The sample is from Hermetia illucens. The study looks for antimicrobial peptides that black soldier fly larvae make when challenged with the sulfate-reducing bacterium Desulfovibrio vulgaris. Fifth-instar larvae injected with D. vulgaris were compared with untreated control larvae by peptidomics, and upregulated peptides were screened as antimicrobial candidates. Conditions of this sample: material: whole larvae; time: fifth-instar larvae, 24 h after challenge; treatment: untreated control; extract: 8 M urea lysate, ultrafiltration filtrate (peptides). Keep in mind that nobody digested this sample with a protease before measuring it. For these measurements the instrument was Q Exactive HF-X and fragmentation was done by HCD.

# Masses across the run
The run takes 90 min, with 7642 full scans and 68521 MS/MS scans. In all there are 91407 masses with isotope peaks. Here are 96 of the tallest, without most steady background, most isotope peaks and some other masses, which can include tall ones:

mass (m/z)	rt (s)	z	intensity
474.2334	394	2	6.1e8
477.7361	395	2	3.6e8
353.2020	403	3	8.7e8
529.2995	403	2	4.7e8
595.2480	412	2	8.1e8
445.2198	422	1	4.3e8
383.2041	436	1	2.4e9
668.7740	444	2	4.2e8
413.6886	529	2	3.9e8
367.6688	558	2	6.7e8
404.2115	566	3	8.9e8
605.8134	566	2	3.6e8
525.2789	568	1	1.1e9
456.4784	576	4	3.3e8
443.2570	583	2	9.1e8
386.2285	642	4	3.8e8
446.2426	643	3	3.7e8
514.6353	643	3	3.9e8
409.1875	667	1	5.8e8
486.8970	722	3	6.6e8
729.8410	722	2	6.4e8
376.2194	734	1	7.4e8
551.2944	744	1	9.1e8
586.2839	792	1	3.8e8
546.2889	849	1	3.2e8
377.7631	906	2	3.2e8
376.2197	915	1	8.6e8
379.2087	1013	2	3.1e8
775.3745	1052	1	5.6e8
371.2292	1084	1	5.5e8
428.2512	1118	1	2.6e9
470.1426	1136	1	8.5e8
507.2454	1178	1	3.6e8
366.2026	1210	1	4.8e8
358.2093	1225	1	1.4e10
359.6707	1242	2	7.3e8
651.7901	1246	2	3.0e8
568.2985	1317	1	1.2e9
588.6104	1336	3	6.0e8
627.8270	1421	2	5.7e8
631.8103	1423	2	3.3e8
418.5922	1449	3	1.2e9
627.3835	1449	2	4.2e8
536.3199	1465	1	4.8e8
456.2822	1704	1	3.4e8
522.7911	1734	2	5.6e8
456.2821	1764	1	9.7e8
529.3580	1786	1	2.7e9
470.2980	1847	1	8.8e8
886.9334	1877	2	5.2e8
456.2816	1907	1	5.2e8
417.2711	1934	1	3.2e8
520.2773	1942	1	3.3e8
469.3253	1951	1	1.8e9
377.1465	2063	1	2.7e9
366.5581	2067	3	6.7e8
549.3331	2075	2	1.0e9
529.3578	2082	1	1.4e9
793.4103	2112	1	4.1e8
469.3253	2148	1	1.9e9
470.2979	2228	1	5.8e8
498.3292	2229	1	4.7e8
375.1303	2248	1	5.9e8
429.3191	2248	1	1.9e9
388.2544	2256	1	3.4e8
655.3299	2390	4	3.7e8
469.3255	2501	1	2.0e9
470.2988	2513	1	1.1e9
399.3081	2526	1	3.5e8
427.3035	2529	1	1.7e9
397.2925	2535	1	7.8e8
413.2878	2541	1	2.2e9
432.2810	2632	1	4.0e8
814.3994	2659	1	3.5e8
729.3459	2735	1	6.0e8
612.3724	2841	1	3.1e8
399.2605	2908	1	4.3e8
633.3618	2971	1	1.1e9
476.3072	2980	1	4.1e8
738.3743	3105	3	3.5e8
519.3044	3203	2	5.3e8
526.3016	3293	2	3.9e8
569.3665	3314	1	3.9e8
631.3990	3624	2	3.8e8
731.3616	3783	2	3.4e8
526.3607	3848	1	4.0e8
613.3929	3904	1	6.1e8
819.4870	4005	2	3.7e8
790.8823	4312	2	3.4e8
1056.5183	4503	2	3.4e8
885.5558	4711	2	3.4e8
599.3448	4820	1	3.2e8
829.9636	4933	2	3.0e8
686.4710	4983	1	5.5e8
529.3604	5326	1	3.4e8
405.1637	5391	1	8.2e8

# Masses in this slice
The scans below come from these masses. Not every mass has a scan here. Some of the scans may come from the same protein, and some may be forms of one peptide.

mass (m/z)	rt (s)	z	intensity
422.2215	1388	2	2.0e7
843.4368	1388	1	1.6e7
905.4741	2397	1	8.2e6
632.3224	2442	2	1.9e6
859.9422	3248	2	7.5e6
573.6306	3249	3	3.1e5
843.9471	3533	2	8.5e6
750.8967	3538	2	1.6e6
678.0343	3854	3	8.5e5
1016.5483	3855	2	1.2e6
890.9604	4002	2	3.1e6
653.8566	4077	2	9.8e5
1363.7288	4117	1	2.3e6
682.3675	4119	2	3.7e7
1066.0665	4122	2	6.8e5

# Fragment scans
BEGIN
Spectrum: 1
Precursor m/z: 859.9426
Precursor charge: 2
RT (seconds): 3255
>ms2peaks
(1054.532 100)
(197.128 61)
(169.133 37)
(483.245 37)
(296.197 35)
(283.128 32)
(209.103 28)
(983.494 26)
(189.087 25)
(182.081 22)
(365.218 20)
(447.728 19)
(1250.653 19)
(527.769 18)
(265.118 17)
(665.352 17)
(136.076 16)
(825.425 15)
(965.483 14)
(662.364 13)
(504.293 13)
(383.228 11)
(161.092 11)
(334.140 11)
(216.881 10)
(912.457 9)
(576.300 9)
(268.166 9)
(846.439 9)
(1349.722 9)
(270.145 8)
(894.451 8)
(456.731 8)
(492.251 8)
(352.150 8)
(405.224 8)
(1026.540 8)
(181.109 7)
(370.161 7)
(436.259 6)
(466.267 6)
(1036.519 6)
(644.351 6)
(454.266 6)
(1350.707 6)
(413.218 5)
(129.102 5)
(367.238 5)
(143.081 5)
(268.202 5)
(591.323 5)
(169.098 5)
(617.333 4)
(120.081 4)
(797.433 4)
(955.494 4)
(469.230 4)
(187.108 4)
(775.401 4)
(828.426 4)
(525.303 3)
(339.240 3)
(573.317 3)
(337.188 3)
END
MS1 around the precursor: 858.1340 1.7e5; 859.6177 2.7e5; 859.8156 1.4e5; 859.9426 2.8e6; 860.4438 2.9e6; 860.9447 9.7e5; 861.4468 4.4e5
ID: HAPVVSAYSAAPVVSTY
Probability correct: 0.99
Protein: Cuticle protein 16.5 (HERILL_LOCUS4692, A0A7R8UJA8)
Peaks accounted for: 182.081 is y1, 283.128 is y2, 370.161 is y3, 469.230 is y4, 665.352 is y6, 894.451 is y9, 209.103 is b2, 405.224 is b4, 504.293 is b5, 591.323 is b6, 662.364 is b7, 825.425 is b8, 413.218 is b8^2, 912.457 is b9, 456.731 is b9^2, 983.494 is b10, 492.251 is b10^2, 1054.532 is b11, 527.769 is b11^2, 576.300 is b12^2, 1250.653 is b13, 1349.722 is b14, 265.118 is y2-H2O, 352.150 is y3-H2O, 573.317 is b6-H2O, 644.351 is b7-H2O, 447.728 is b9-H2O^2, 965.483 is b10-H2O, 483.245 is b10-H2O^2, 1036.519 is b11-H2O, 181.109 is a2, 797.433 is a8, 955.494 is a10, 1026.540 is a11, 143.081 is internal AA, 161.092 is internal ST-CO, 169.098 is internal AP, 169.133 is internal PV-CO, 187.108 is internal VS, 189.087 is internal ST, 197.128 is internal PV, 268.166 is internal APV, 296.197 is internal PVV, 383.228 is internal PVVS, 454.266 is internal PVVSA, 617.333 is internal PVVSAY, 136.076 is Y immonium

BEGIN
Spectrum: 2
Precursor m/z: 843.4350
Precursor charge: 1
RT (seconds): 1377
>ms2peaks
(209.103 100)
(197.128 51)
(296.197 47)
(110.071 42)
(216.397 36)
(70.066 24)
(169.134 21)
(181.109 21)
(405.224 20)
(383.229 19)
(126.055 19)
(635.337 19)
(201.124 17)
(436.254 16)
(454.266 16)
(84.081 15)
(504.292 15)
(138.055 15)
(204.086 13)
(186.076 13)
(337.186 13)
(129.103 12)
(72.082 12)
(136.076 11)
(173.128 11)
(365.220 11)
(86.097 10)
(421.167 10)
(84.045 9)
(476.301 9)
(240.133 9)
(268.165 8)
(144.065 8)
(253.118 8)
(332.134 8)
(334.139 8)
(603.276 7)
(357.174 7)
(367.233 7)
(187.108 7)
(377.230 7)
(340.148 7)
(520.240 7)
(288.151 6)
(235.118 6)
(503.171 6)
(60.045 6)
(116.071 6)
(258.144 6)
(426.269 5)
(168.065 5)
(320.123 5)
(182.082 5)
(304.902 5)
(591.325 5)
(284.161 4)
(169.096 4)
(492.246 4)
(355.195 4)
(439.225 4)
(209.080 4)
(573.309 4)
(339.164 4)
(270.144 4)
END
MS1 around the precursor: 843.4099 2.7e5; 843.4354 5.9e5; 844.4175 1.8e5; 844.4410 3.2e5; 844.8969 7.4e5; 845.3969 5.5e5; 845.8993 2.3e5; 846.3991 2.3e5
Compared with scan 1, the neutral mass is about 875.44 Da lighter. The peaks in common include scan 1's b2, b4, b5, b6 and y1.
ID: HAPVVSAY
Probability correct: 0.99
Protein: Cuticle protein 16.5 (HERILL_LOCUS4692, A0A7R8UJA8)
Peaks accounted for: 182.082 is y1, 253.118 is y2, 340.148 is y3, 635.337 is y6, 209.103 is b2, 405.224 is b4, 504.292 is b5, 591.325 is b6, 573.309 is b6-H2O, 181.109 is a2, 377.230 is a4, 476.301 is a5, 240.133 is internal VSA-H2O, 258.144 is internal VSA, 268.165 is internal APV, 296.197 is internal PVV, 367.233 is internal APVV, 383.229 is internal PVVS, 454.266 is internal PVVSA, 60.045 is S immonium, 70.066 is P immonium, 72.082 is V immonium, 110.071 is H immonium, 136.076 is Y immonium

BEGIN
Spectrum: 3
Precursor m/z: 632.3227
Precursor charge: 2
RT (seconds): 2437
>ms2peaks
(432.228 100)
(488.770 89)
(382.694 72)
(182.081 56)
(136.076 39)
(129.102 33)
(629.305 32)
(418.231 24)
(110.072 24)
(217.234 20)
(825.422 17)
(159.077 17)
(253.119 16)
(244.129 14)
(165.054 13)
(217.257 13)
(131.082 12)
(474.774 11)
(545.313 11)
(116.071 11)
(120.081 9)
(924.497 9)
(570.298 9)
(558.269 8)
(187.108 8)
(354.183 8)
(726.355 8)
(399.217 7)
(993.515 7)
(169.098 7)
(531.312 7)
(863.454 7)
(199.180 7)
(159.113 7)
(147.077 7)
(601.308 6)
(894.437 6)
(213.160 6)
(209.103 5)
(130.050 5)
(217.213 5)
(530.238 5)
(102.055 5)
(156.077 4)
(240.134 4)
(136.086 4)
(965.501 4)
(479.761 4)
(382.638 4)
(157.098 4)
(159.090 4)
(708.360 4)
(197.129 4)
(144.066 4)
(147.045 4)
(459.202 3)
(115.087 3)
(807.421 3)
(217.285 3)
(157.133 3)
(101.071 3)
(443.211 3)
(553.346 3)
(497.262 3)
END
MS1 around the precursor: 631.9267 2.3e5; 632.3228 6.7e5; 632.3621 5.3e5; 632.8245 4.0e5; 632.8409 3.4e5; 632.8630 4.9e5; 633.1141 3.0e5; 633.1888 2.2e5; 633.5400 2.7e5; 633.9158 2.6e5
Relative to scan 2, the neutral mass is about 420.20 Da heavier. Recurring here: scan 2's y1 and y2. Moved by the same mass: scan 2's b2 to 629.305 (b6 here), b4 to 825.422 (b8 here), b5 to 924.497 (b9 here).
ID: VSAYHAPVVSAY
Probability correct: 0.99
Protein: Cuticle protein 16.5 (HERILL_LOCUS4692, A0A7R8UJA8)
Peaks accounted for: 182.081 is y1, 253.119 is y2, 187.108 is b2, 558.269 is b5, 629.305 is b6, 726.355 is b7, 825.422 is b8, 924.497 is b9, 169.098 is b2-H2O, 240.134 is b3-H2O, 807.421 is b8-H2O, 993.515 is b10-H2O, 497.262 is b10-H2O^2, 159.113 is a2, 601.308 is a6, 459.202 is internal SAYH, 110.072 is H immonium, 136.076 is Y immonium

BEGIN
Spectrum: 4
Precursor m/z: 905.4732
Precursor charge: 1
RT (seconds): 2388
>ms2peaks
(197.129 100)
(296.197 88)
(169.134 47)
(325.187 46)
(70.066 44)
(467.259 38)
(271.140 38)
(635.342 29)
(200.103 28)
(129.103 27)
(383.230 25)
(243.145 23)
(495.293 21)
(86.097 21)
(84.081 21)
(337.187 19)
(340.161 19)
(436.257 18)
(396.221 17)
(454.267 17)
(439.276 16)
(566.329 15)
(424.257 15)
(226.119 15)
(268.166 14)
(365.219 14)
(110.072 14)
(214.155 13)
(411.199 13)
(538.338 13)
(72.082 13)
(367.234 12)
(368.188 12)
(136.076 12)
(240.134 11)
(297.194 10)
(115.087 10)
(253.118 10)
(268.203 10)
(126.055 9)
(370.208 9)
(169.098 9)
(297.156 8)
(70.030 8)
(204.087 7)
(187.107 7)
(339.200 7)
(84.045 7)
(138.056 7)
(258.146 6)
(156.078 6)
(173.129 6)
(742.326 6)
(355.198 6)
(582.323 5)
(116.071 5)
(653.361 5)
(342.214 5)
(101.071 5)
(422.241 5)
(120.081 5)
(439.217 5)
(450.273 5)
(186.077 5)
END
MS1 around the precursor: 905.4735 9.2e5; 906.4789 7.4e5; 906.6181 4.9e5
ID: AAGAPVVSAY
Probability correct: 0.95
Protein: Cuticle protein 16.5 (HERILL_LOCUS4692, A0A7R8UJA8)
Peaks accounted for: 253.118 is y2, 439.217 is y4, 635.342 is y6, 200.103 is b3, 271.140 is b4, 368.188 is b5, 467.259 is b6, 566.329 is b7, 653.361 is b8, 115.087 is a2, 243.145 is a4, 538.338 is a7, 226.119 is internal GAP, 240.134 is internal VSA-H2O, 258.146 is internal VSA, 268.166 is internal APV, 296.197 is internal PVV, 297.156 is internal AGAP, 325.187 is internal GAPV, 367.234 is internal APVV, 383.230 is internal PVVS, 454.267 is internal PVVSA, 70.066 is P immonium, 72.082 is V immonium, 136.076 is Y immonium

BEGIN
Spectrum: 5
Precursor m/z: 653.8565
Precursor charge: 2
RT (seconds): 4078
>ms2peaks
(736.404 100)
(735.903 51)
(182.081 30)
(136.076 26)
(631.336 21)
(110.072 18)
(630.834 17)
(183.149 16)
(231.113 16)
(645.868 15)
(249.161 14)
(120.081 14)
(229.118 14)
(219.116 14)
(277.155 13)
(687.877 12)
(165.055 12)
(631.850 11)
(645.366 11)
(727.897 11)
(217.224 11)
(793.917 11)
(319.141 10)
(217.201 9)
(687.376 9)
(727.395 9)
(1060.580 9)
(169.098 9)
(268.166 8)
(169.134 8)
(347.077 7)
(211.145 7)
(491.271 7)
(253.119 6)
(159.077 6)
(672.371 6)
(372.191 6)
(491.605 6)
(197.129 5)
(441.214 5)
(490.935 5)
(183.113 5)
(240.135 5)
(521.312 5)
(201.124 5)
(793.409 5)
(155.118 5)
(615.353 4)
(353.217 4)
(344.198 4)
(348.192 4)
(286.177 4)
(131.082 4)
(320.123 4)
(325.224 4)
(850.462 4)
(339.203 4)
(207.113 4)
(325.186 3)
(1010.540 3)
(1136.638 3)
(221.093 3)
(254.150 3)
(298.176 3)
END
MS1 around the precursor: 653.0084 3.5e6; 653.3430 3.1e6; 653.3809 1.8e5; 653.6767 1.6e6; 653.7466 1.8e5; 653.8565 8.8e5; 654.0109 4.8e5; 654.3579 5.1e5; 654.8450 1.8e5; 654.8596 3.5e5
ID: YIAPAVGPVVSAY
Probability correct: 0.99
Protein: Cuticle protein 16.5 (HERILL_LOCUS4692, A0A7R8UJA8)
Peaks accounted for: 182.081 is y1, 253.119 is y2, 277.155 is b2, 348.192 is b3, 615.353 is b6, 672.371 is b7, 249.161 is a2, 136.076 is Y immonium

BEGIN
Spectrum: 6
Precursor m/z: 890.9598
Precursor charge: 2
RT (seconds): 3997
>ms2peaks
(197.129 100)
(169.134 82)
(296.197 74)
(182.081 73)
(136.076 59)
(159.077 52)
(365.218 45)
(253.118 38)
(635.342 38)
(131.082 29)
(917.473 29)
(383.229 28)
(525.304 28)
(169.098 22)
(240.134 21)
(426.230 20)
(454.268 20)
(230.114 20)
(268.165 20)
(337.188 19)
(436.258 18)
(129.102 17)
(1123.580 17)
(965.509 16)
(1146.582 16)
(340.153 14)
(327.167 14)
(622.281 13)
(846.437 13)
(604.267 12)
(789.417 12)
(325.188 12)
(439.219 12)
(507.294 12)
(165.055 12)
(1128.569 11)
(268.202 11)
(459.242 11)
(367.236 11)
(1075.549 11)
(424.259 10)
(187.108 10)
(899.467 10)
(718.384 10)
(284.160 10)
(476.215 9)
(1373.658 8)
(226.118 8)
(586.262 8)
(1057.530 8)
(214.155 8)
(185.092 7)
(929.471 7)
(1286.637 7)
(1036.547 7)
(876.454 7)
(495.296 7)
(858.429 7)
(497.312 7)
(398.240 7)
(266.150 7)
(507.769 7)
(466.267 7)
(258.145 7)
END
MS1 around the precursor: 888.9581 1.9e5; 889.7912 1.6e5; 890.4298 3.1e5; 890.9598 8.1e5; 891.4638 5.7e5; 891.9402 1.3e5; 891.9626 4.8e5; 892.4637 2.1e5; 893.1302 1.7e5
Against scan 4, this peptide measures about 875.44 Da heavier. Recurring here: that scan's y2, y4 and y6. Shifted by that mass: scan 4's b3 to 1075.549 (b12 here), b4 to 1146.582 (b13 here).
ID: SAAPVVSTYAAGAPVVSAY
Probability correct: 0.99
Protein: Cuticle protein 16.5 (HERILL_LOCUS4692, A0A7R8UJA8)
Peaks accounted for: 182.081 is y1, 253.118 is y2, 340.153 is y3, 439.219 is y4, 635.342 is y6, 159.077 is b2, 230.114 is b3, 327.167 is b4, 525.304 is b6, 876.454 is b9, 1075.549 is b12, 1146.582 is b13, 507.294 is b6-H2O, 858.429 is b9-H2O, 929.471 is b10-H2O, 1057.530 is b12-H2O, 1128.569 is b13-H2O, 131.082 is a2, 497.312 is a6, 226.118 is internal GAP, 240.134 is internal AAP, 258.145 is internal VSA, 268.165 is internal APV, 296.197 is internal PVV, 325.188 is internal GAPV, 367.236 is internal APVV, 383.229 is internal PVVS, 454.268 is internal PVVSA, 136.076 is Y immonium

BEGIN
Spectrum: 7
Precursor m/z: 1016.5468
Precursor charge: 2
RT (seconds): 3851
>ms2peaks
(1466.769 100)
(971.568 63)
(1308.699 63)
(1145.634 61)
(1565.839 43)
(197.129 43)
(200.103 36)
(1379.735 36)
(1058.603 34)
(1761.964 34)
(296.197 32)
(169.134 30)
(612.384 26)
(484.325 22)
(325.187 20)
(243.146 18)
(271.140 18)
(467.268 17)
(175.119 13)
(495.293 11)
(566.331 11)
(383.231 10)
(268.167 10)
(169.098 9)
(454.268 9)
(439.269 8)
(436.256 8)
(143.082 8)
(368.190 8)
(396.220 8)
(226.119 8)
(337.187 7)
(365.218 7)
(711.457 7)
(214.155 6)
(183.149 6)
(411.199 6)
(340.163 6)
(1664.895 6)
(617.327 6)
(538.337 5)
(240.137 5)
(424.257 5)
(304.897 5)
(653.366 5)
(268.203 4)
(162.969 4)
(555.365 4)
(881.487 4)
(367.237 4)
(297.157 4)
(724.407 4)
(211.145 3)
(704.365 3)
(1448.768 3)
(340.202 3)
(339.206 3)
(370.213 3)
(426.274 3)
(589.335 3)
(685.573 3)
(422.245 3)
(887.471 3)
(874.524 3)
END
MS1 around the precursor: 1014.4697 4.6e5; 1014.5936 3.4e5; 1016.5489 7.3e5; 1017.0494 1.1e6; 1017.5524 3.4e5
Relative to scan 4, this peptide measures about 1126.61 Da heavier. The peaks in common include that scan's b3, b4, b5, b6, b7 and b8. Shifted by that mass: scan 4's y2 to 1379.735 (y13 here), y4 to 1565.839 (y15 here), y6 to 1761.964 (y17 here).
ID: AAGAPVVSAYSSPYVGAPLVR
Probability correct: 0.99
Protein: Cuticle protein 16.5 (HERILL_LOCUS4692, A0A7R8UJA8)
Peaks accounted for: 175.119 is y1, 484.325 is y4, 555.365 is y5, 612.384 is y6, 711.457 is y7, 874.524 is y8, 971.568 is y9, 1058.603 is y10, 1145.634 is y11, 1308.699 is y12, 1379.735 is y13, 1466.769 is y14, 1565.839 is y15, 1664.895 is y16, 1761.964 is y17, 881.487 is y17^2, 143.082 is b2, 200.103 is b3, 271.140 is b4, 368.190 is b5, 467.268 is b6, 566.331 is b7, 653.366 is b8, 724.407 is b9, 887.471 is b10, 538.337 is y5-NH3, 1448.768 is y14-H2O, 243.146 is a4, 340.202 is a5, 439.269 is a6, 169.098 is internal AP, 169.134 is internal PV-CO, 183.149 is internal PL-CO, 197.129 is internal PV, 211.145 is internal PL, 226.119 is internal GAP, 268.167 is internal APV, 296.197 is internal PVV, 297.157 is internal AGAP, 325.187 is internal GAPV, 339.206 is internal GAPL, 367.237 is internal APVV, 383.231 is internal PVVS, 454.268 is internal PVVSA, 617.327 is internal PVVSAY

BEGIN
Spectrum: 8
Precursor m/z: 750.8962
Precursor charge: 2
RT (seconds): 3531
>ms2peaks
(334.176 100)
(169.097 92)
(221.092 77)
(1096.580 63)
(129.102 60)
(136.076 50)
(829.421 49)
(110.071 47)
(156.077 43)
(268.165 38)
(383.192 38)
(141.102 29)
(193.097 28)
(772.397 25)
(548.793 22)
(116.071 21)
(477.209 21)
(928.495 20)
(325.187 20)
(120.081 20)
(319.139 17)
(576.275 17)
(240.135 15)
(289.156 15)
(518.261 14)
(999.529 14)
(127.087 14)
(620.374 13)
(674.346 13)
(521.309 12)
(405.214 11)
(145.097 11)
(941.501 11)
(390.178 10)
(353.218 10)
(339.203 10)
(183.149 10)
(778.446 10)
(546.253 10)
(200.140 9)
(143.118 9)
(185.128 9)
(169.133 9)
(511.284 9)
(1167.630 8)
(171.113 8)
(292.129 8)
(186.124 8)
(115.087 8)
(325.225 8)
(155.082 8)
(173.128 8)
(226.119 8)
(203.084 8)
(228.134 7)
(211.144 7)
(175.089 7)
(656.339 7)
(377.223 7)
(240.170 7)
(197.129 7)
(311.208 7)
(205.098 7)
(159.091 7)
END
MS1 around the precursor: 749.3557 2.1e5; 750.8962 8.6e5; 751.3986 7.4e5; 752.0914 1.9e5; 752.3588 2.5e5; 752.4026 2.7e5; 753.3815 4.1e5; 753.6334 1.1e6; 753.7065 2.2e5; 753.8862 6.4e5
ID: GYIAPAVGPVVSAYH
Probability correct: 0.99
Protein: Cuticle protein 16.5 (HERILL_LOCUS4692, A0A7R8UJA8)
Peaks accounted for: 156.077 is y1, 319.139 is y2, 390.178 is y3, 477.209 is y4, 576.275 is y5, 772.397 is y7, 829.421 is y8, 928.495 is y9, 999.529 is y10, 1096.580 is y11, 548.793 is y11^2, 1167.630 is y12, 221.092 is b2, 334.176 is b3, 405.214 is b4, 203.084 is b2-H2O, 193.097 is a2, 127.087 is internal GP-CO, 141.102 is internal AP-CO, 143.118 is internal AV-CO, 155.082 is internal GP, 169.097 is internal AP, 169.133 is internal PV-CO, 171.113 is internal AV, 185.128 is internal IA, 197.129 is internal PV, 228.134 is internal AVG, 240.135 is internal APA, 268.165 is internal PAV, 325.187 is internal PAVG, 339.203 is internal APAV, 353.218 is internal IAPA, 521.309 is internal PAVGPV, 110.071 is H immonium, 136.076 is Y immonium

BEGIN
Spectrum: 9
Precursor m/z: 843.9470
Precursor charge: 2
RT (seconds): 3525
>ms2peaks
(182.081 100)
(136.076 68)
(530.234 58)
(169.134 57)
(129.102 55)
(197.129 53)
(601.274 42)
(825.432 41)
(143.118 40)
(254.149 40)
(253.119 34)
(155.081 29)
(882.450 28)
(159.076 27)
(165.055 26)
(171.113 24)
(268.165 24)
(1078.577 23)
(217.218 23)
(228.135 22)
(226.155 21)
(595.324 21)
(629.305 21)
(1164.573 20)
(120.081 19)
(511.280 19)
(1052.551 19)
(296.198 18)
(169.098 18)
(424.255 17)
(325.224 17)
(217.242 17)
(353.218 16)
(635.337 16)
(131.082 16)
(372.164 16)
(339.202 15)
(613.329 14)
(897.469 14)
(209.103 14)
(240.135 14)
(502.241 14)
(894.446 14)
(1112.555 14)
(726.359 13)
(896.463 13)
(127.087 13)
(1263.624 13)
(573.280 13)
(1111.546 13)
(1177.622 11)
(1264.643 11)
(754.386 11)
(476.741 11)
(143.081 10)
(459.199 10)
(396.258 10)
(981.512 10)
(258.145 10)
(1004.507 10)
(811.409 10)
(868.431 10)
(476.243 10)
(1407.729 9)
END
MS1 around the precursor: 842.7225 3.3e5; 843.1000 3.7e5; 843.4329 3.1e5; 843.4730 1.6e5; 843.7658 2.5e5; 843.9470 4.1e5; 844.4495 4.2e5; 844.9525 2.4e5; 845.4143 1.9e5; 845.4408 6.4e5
Against scan 3, the neutral mass is about 423.25 Da heavier. Shared peaks include scan 3's y1 and y2. Shifted by that mass: that scan's b5 to 981.512 (b10 here), b6 to 1052.551 (b11 here).
ID: AVGPVVSAYHAPVVSAY
Probability correct: 0.99
Protein: Cuticle protein 16.5 (HERILL_LOCUS4692, A0A7R8UJA8)
Peaks accounted for: 182.081 is y1, 253.119 is y2, 635.337 is y6, 1164.573 is y11, 1263.624 is y12, 171.113 is b2, 228.135 is b3, 424.255 is b5, 981.512 is b10, 1052.551 is b11, 825.432 is y8-H2O, 143.118 is a2, 396.258 is a5, 240.135 is internal VSA-H2O, 254.149 is internal VGP, 258.145 is internal VSA, 268.165 is internal APV, 296.198 is internal PVV, 353.218 is internal VGPV, 372.164 is internal AYH, 459.199 is internal SAYH, 136.076 is Y immonium

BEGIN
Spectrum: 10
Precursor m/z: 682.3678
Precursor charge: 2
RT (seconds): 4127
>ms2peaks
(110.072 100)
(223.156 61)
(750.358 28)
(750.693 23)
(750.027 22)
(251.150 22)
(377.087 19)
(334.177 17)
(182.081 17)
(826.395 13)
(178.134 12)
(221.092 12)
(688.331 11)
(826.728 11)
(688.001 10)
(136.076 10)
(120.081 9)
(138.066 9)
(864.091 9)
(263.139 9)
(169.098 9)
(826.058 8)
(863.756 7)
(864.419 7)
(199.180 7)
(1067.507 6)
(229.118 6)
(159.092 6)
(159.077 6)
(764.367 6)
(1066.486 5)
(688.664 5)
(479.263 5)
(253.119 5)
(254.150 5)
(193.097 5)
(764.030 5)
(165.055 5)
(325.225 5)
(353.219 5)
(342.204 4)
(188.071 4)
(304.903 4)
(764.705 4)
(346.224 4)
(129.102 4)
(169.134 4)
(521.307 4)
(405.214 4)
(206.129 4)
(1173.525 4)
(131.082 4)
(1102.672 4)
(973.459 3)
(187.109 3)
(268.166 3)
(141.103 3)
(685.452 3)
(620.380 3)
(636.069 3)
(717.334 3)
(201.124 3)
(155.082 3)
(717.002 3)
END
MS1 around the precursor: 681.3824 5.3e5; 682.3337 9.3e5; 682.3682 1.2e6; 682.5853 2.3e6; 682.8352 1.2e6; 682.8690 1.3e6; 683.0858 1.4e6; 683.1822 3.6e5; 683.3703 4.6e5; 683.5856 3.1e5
Against scan 5, this peptide measures about 57.02 Da heavier. Recurring here: scan 5's y1 and y2. Moved by the same mass: scan 5's b2 to 334.177 (b3 here), b3 to 405.214 (b4 here).
ID: GYIAPAVGPVVSAY
Probability correct: 0.90
Protein: Cuticle protein 16.5 (HERILL_LOCUS4692, A0A7R8UJA8)
Peaks accounted for: 182.081 is y1, 253.119 is y2, 221.092 is b2, 334.177 is b3, 405.214 is b4, 193.097 is a2, 136.076 is Y immonium

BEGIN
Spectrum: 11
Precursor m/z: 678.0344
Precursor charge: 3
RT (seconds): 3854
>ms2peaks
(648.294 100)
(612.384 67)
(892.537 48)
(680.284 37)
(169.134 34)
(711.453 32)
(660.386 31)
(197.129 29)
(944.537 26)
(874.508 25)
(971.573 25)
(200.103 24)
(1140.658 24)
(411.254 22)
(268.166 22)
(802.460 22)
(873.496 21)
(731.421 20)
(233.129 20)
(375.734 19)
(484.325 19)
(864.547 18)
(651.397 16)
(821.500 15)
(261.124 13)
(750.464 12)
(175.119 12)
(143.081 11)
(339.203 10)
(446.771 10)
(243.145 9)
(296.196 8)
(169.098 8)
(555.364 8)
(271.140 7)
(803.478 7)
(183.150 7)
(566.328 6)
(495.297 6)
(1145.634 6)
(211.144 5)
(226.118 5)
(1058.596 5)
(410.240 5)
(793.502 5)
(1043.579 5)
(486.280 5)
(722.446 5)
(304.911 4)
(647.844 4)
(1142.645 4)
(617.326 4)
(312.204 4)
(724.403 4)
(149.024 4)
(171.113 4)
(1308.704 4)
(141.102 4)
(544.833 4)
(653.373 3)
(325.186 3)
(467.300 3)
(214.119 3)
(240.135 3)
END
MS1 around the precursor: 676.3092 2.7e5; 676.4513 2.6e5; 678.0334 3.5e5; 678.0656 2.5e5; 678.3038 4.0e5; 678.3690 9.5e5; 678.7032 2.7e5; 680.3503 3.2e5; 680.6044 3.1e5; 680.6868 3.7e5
The same neutral mass as scan 7, in a different charge state and at about the same time. Shared peaks include that scan's y5, y6, y7, y8, y9, y10, y11 and y12.
ID: AAGAPVVSAYSSPYVGAPLVR
Probability correct: 0.99
Protein: Cuticle protein 16.5 (HERILL_LOCUS4692, A0A7R8UJA8)
Peaks accounted for: 175.119 is y1, 484.325 is y4, 555.364 is y5, 612.384 is y6, 711.453 is y7, 874.508 is y8, 971.573 is y9, 486.280 is y9^2, 1058.596 is y10, 1145.634 is y11, 1308.704 is y12, 143.081 is b2, 200.103 is b3, 271.140 is b4, 566.328 is b7, 653.373 is b8, 724.403 is b9, 467.300 is y4-NH3, 243.145 is a4, 226.118 is internal GAP, 268.166 is internal APV, 296.196 is internal PVV, 325.186 is internal GAPV, 339.203 is internal GAPL, 617.326 is internal PVVSAY

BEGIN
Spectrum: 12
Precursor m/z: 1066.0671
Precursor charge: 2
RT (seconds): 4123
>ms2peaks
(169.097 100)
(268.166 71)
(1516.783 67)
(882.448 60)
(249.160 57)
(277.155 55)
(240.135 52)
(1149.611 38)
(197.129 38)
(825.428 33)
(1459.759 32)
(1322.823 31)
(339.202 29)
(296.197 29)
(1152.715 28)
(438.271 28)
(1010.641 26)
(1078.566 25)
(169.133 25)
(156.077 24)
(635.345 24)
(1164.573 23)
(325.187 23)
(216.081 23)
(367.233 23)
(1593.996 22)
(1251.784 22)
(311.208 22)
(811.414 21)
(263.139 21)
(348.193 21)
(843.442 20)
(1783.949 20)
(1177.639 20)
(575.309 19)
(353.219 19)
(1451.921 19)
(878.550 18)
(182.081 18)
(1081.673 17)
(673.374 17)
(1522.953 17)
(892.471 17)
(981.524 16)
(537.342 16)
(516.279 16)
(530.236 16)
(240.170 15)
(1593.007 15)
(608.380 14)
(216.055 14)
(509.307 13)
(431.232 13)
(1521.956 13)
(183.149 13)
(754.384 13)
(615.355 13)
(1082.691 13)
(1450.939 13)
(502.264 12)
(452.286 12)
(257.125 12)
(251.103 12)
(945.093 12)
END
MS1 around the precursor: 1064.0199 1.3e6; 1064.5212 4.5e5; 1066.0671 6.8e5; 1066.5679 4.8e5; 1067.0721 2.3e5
Against scan 9, this peptide measures about 444.24 Da heavier. The peaks in common include scan 9's y1, y6 and y11. Moved by the same mass: that scan's b2 to 615.355 (b6 here).
ID: YIAPAVGPVVSAYHAPVVSAY
Probability correct: 0.90
Protein: Cuticle protein 16.5 (HERILL_LOCUS4692, A0A7R8UJA8)
Peaks accounted for: 182.081 is y1, 635.345 is y6, 843.442 is y8, 1164.573 is y11, 1459.759 is y14, 1516.783 is y15, 1783.949 is y18, 892.471 is y18^2, 277.155 is b2, 348.193 is b3, 516.279 is b5, 615.355 is b6, 825.428 is y8-H2O, 249.160 is a2, 240.135 is internal APA, 268.166 is internal PAV, 296.197 is internal PVV, 325.187 is internal PAVG, 339.202 is internal APAV, 353.219 is internal IAPA, 367.233 is internal APVV

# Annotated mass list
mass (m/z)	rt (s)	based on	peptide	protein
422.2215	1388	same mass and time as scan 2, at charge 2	HAPVVSAY	Cuticle protein 16.5 (A0A7R8UJA8)
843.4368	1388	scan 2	HAPVVSAY	Cuticle protein 16.5 (A0A7R8UJA8)
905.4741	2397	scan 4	AAGAPVVSAY	Cuticle protein 16.5 (A0A7R8UJA8)
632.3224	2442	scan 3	VSAYHAPVVSAY	Cuticle protein 16.5 (A0A7R8UJA8)
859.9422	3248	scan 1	HAPVVSAYSAAPVVSTY	Cuticle protein 16.5 (A0A7R8UJA8)
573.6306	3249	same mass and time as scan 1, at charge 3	HAPVVSAYSAAPVVSTY	Cuticle protein 16.5 (A0A7R8UJA8)
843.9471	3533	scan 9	AVGPVVSAYHAPVVSAY	Cuticle protein 16.5 (A0A7R8UJA8)
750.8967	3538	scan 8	GYIAPAVGPVVSAYH	Cuticle protein 16.5 (A0A7R8UJA8)
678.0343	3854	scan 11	AAGAPVVSAYSSPYVGAPLVR	Cuticle protein 16.5 (A0A7R8UJA8)
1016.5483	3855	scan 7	AAGAPVVSAYSSPYVGAPLVR	Cuticle protein 16.5 (A0A7R8UJA8)
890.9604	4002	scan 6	SAAPVVSTYAAGAPVVSAY	Cuticle protein 16.5 (A0A7R8UJA8)
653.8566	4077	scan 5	YIAPAVGPVVSAY	Cuticle protein 16.5 (A0A7R8UJA8)
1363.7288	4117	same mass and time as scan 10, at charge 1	GYIAPAVGPVVSAY	Cuticle protein 16.5 (A0A7R8UJA8)
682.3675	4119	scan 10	GYIAPAVGPVVSAY	Cuticle protein 16.5 (A0A7R8UJA8)
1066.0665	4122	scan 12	YIAPAVGPVVSAYHAPVVSAY	Cuticle protein 16.5 (A0A7R8UJA8)

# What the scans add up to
- Scans 1, 2, 3, 4, 5, 6, 7, 8, 9, 10, 11 and 12: 11 peptides of Cuticle protein 16.5 (HERILL_LOCUS4692, A0A7R8UJA8). These scans cover residues 17-68 of its 122 residues.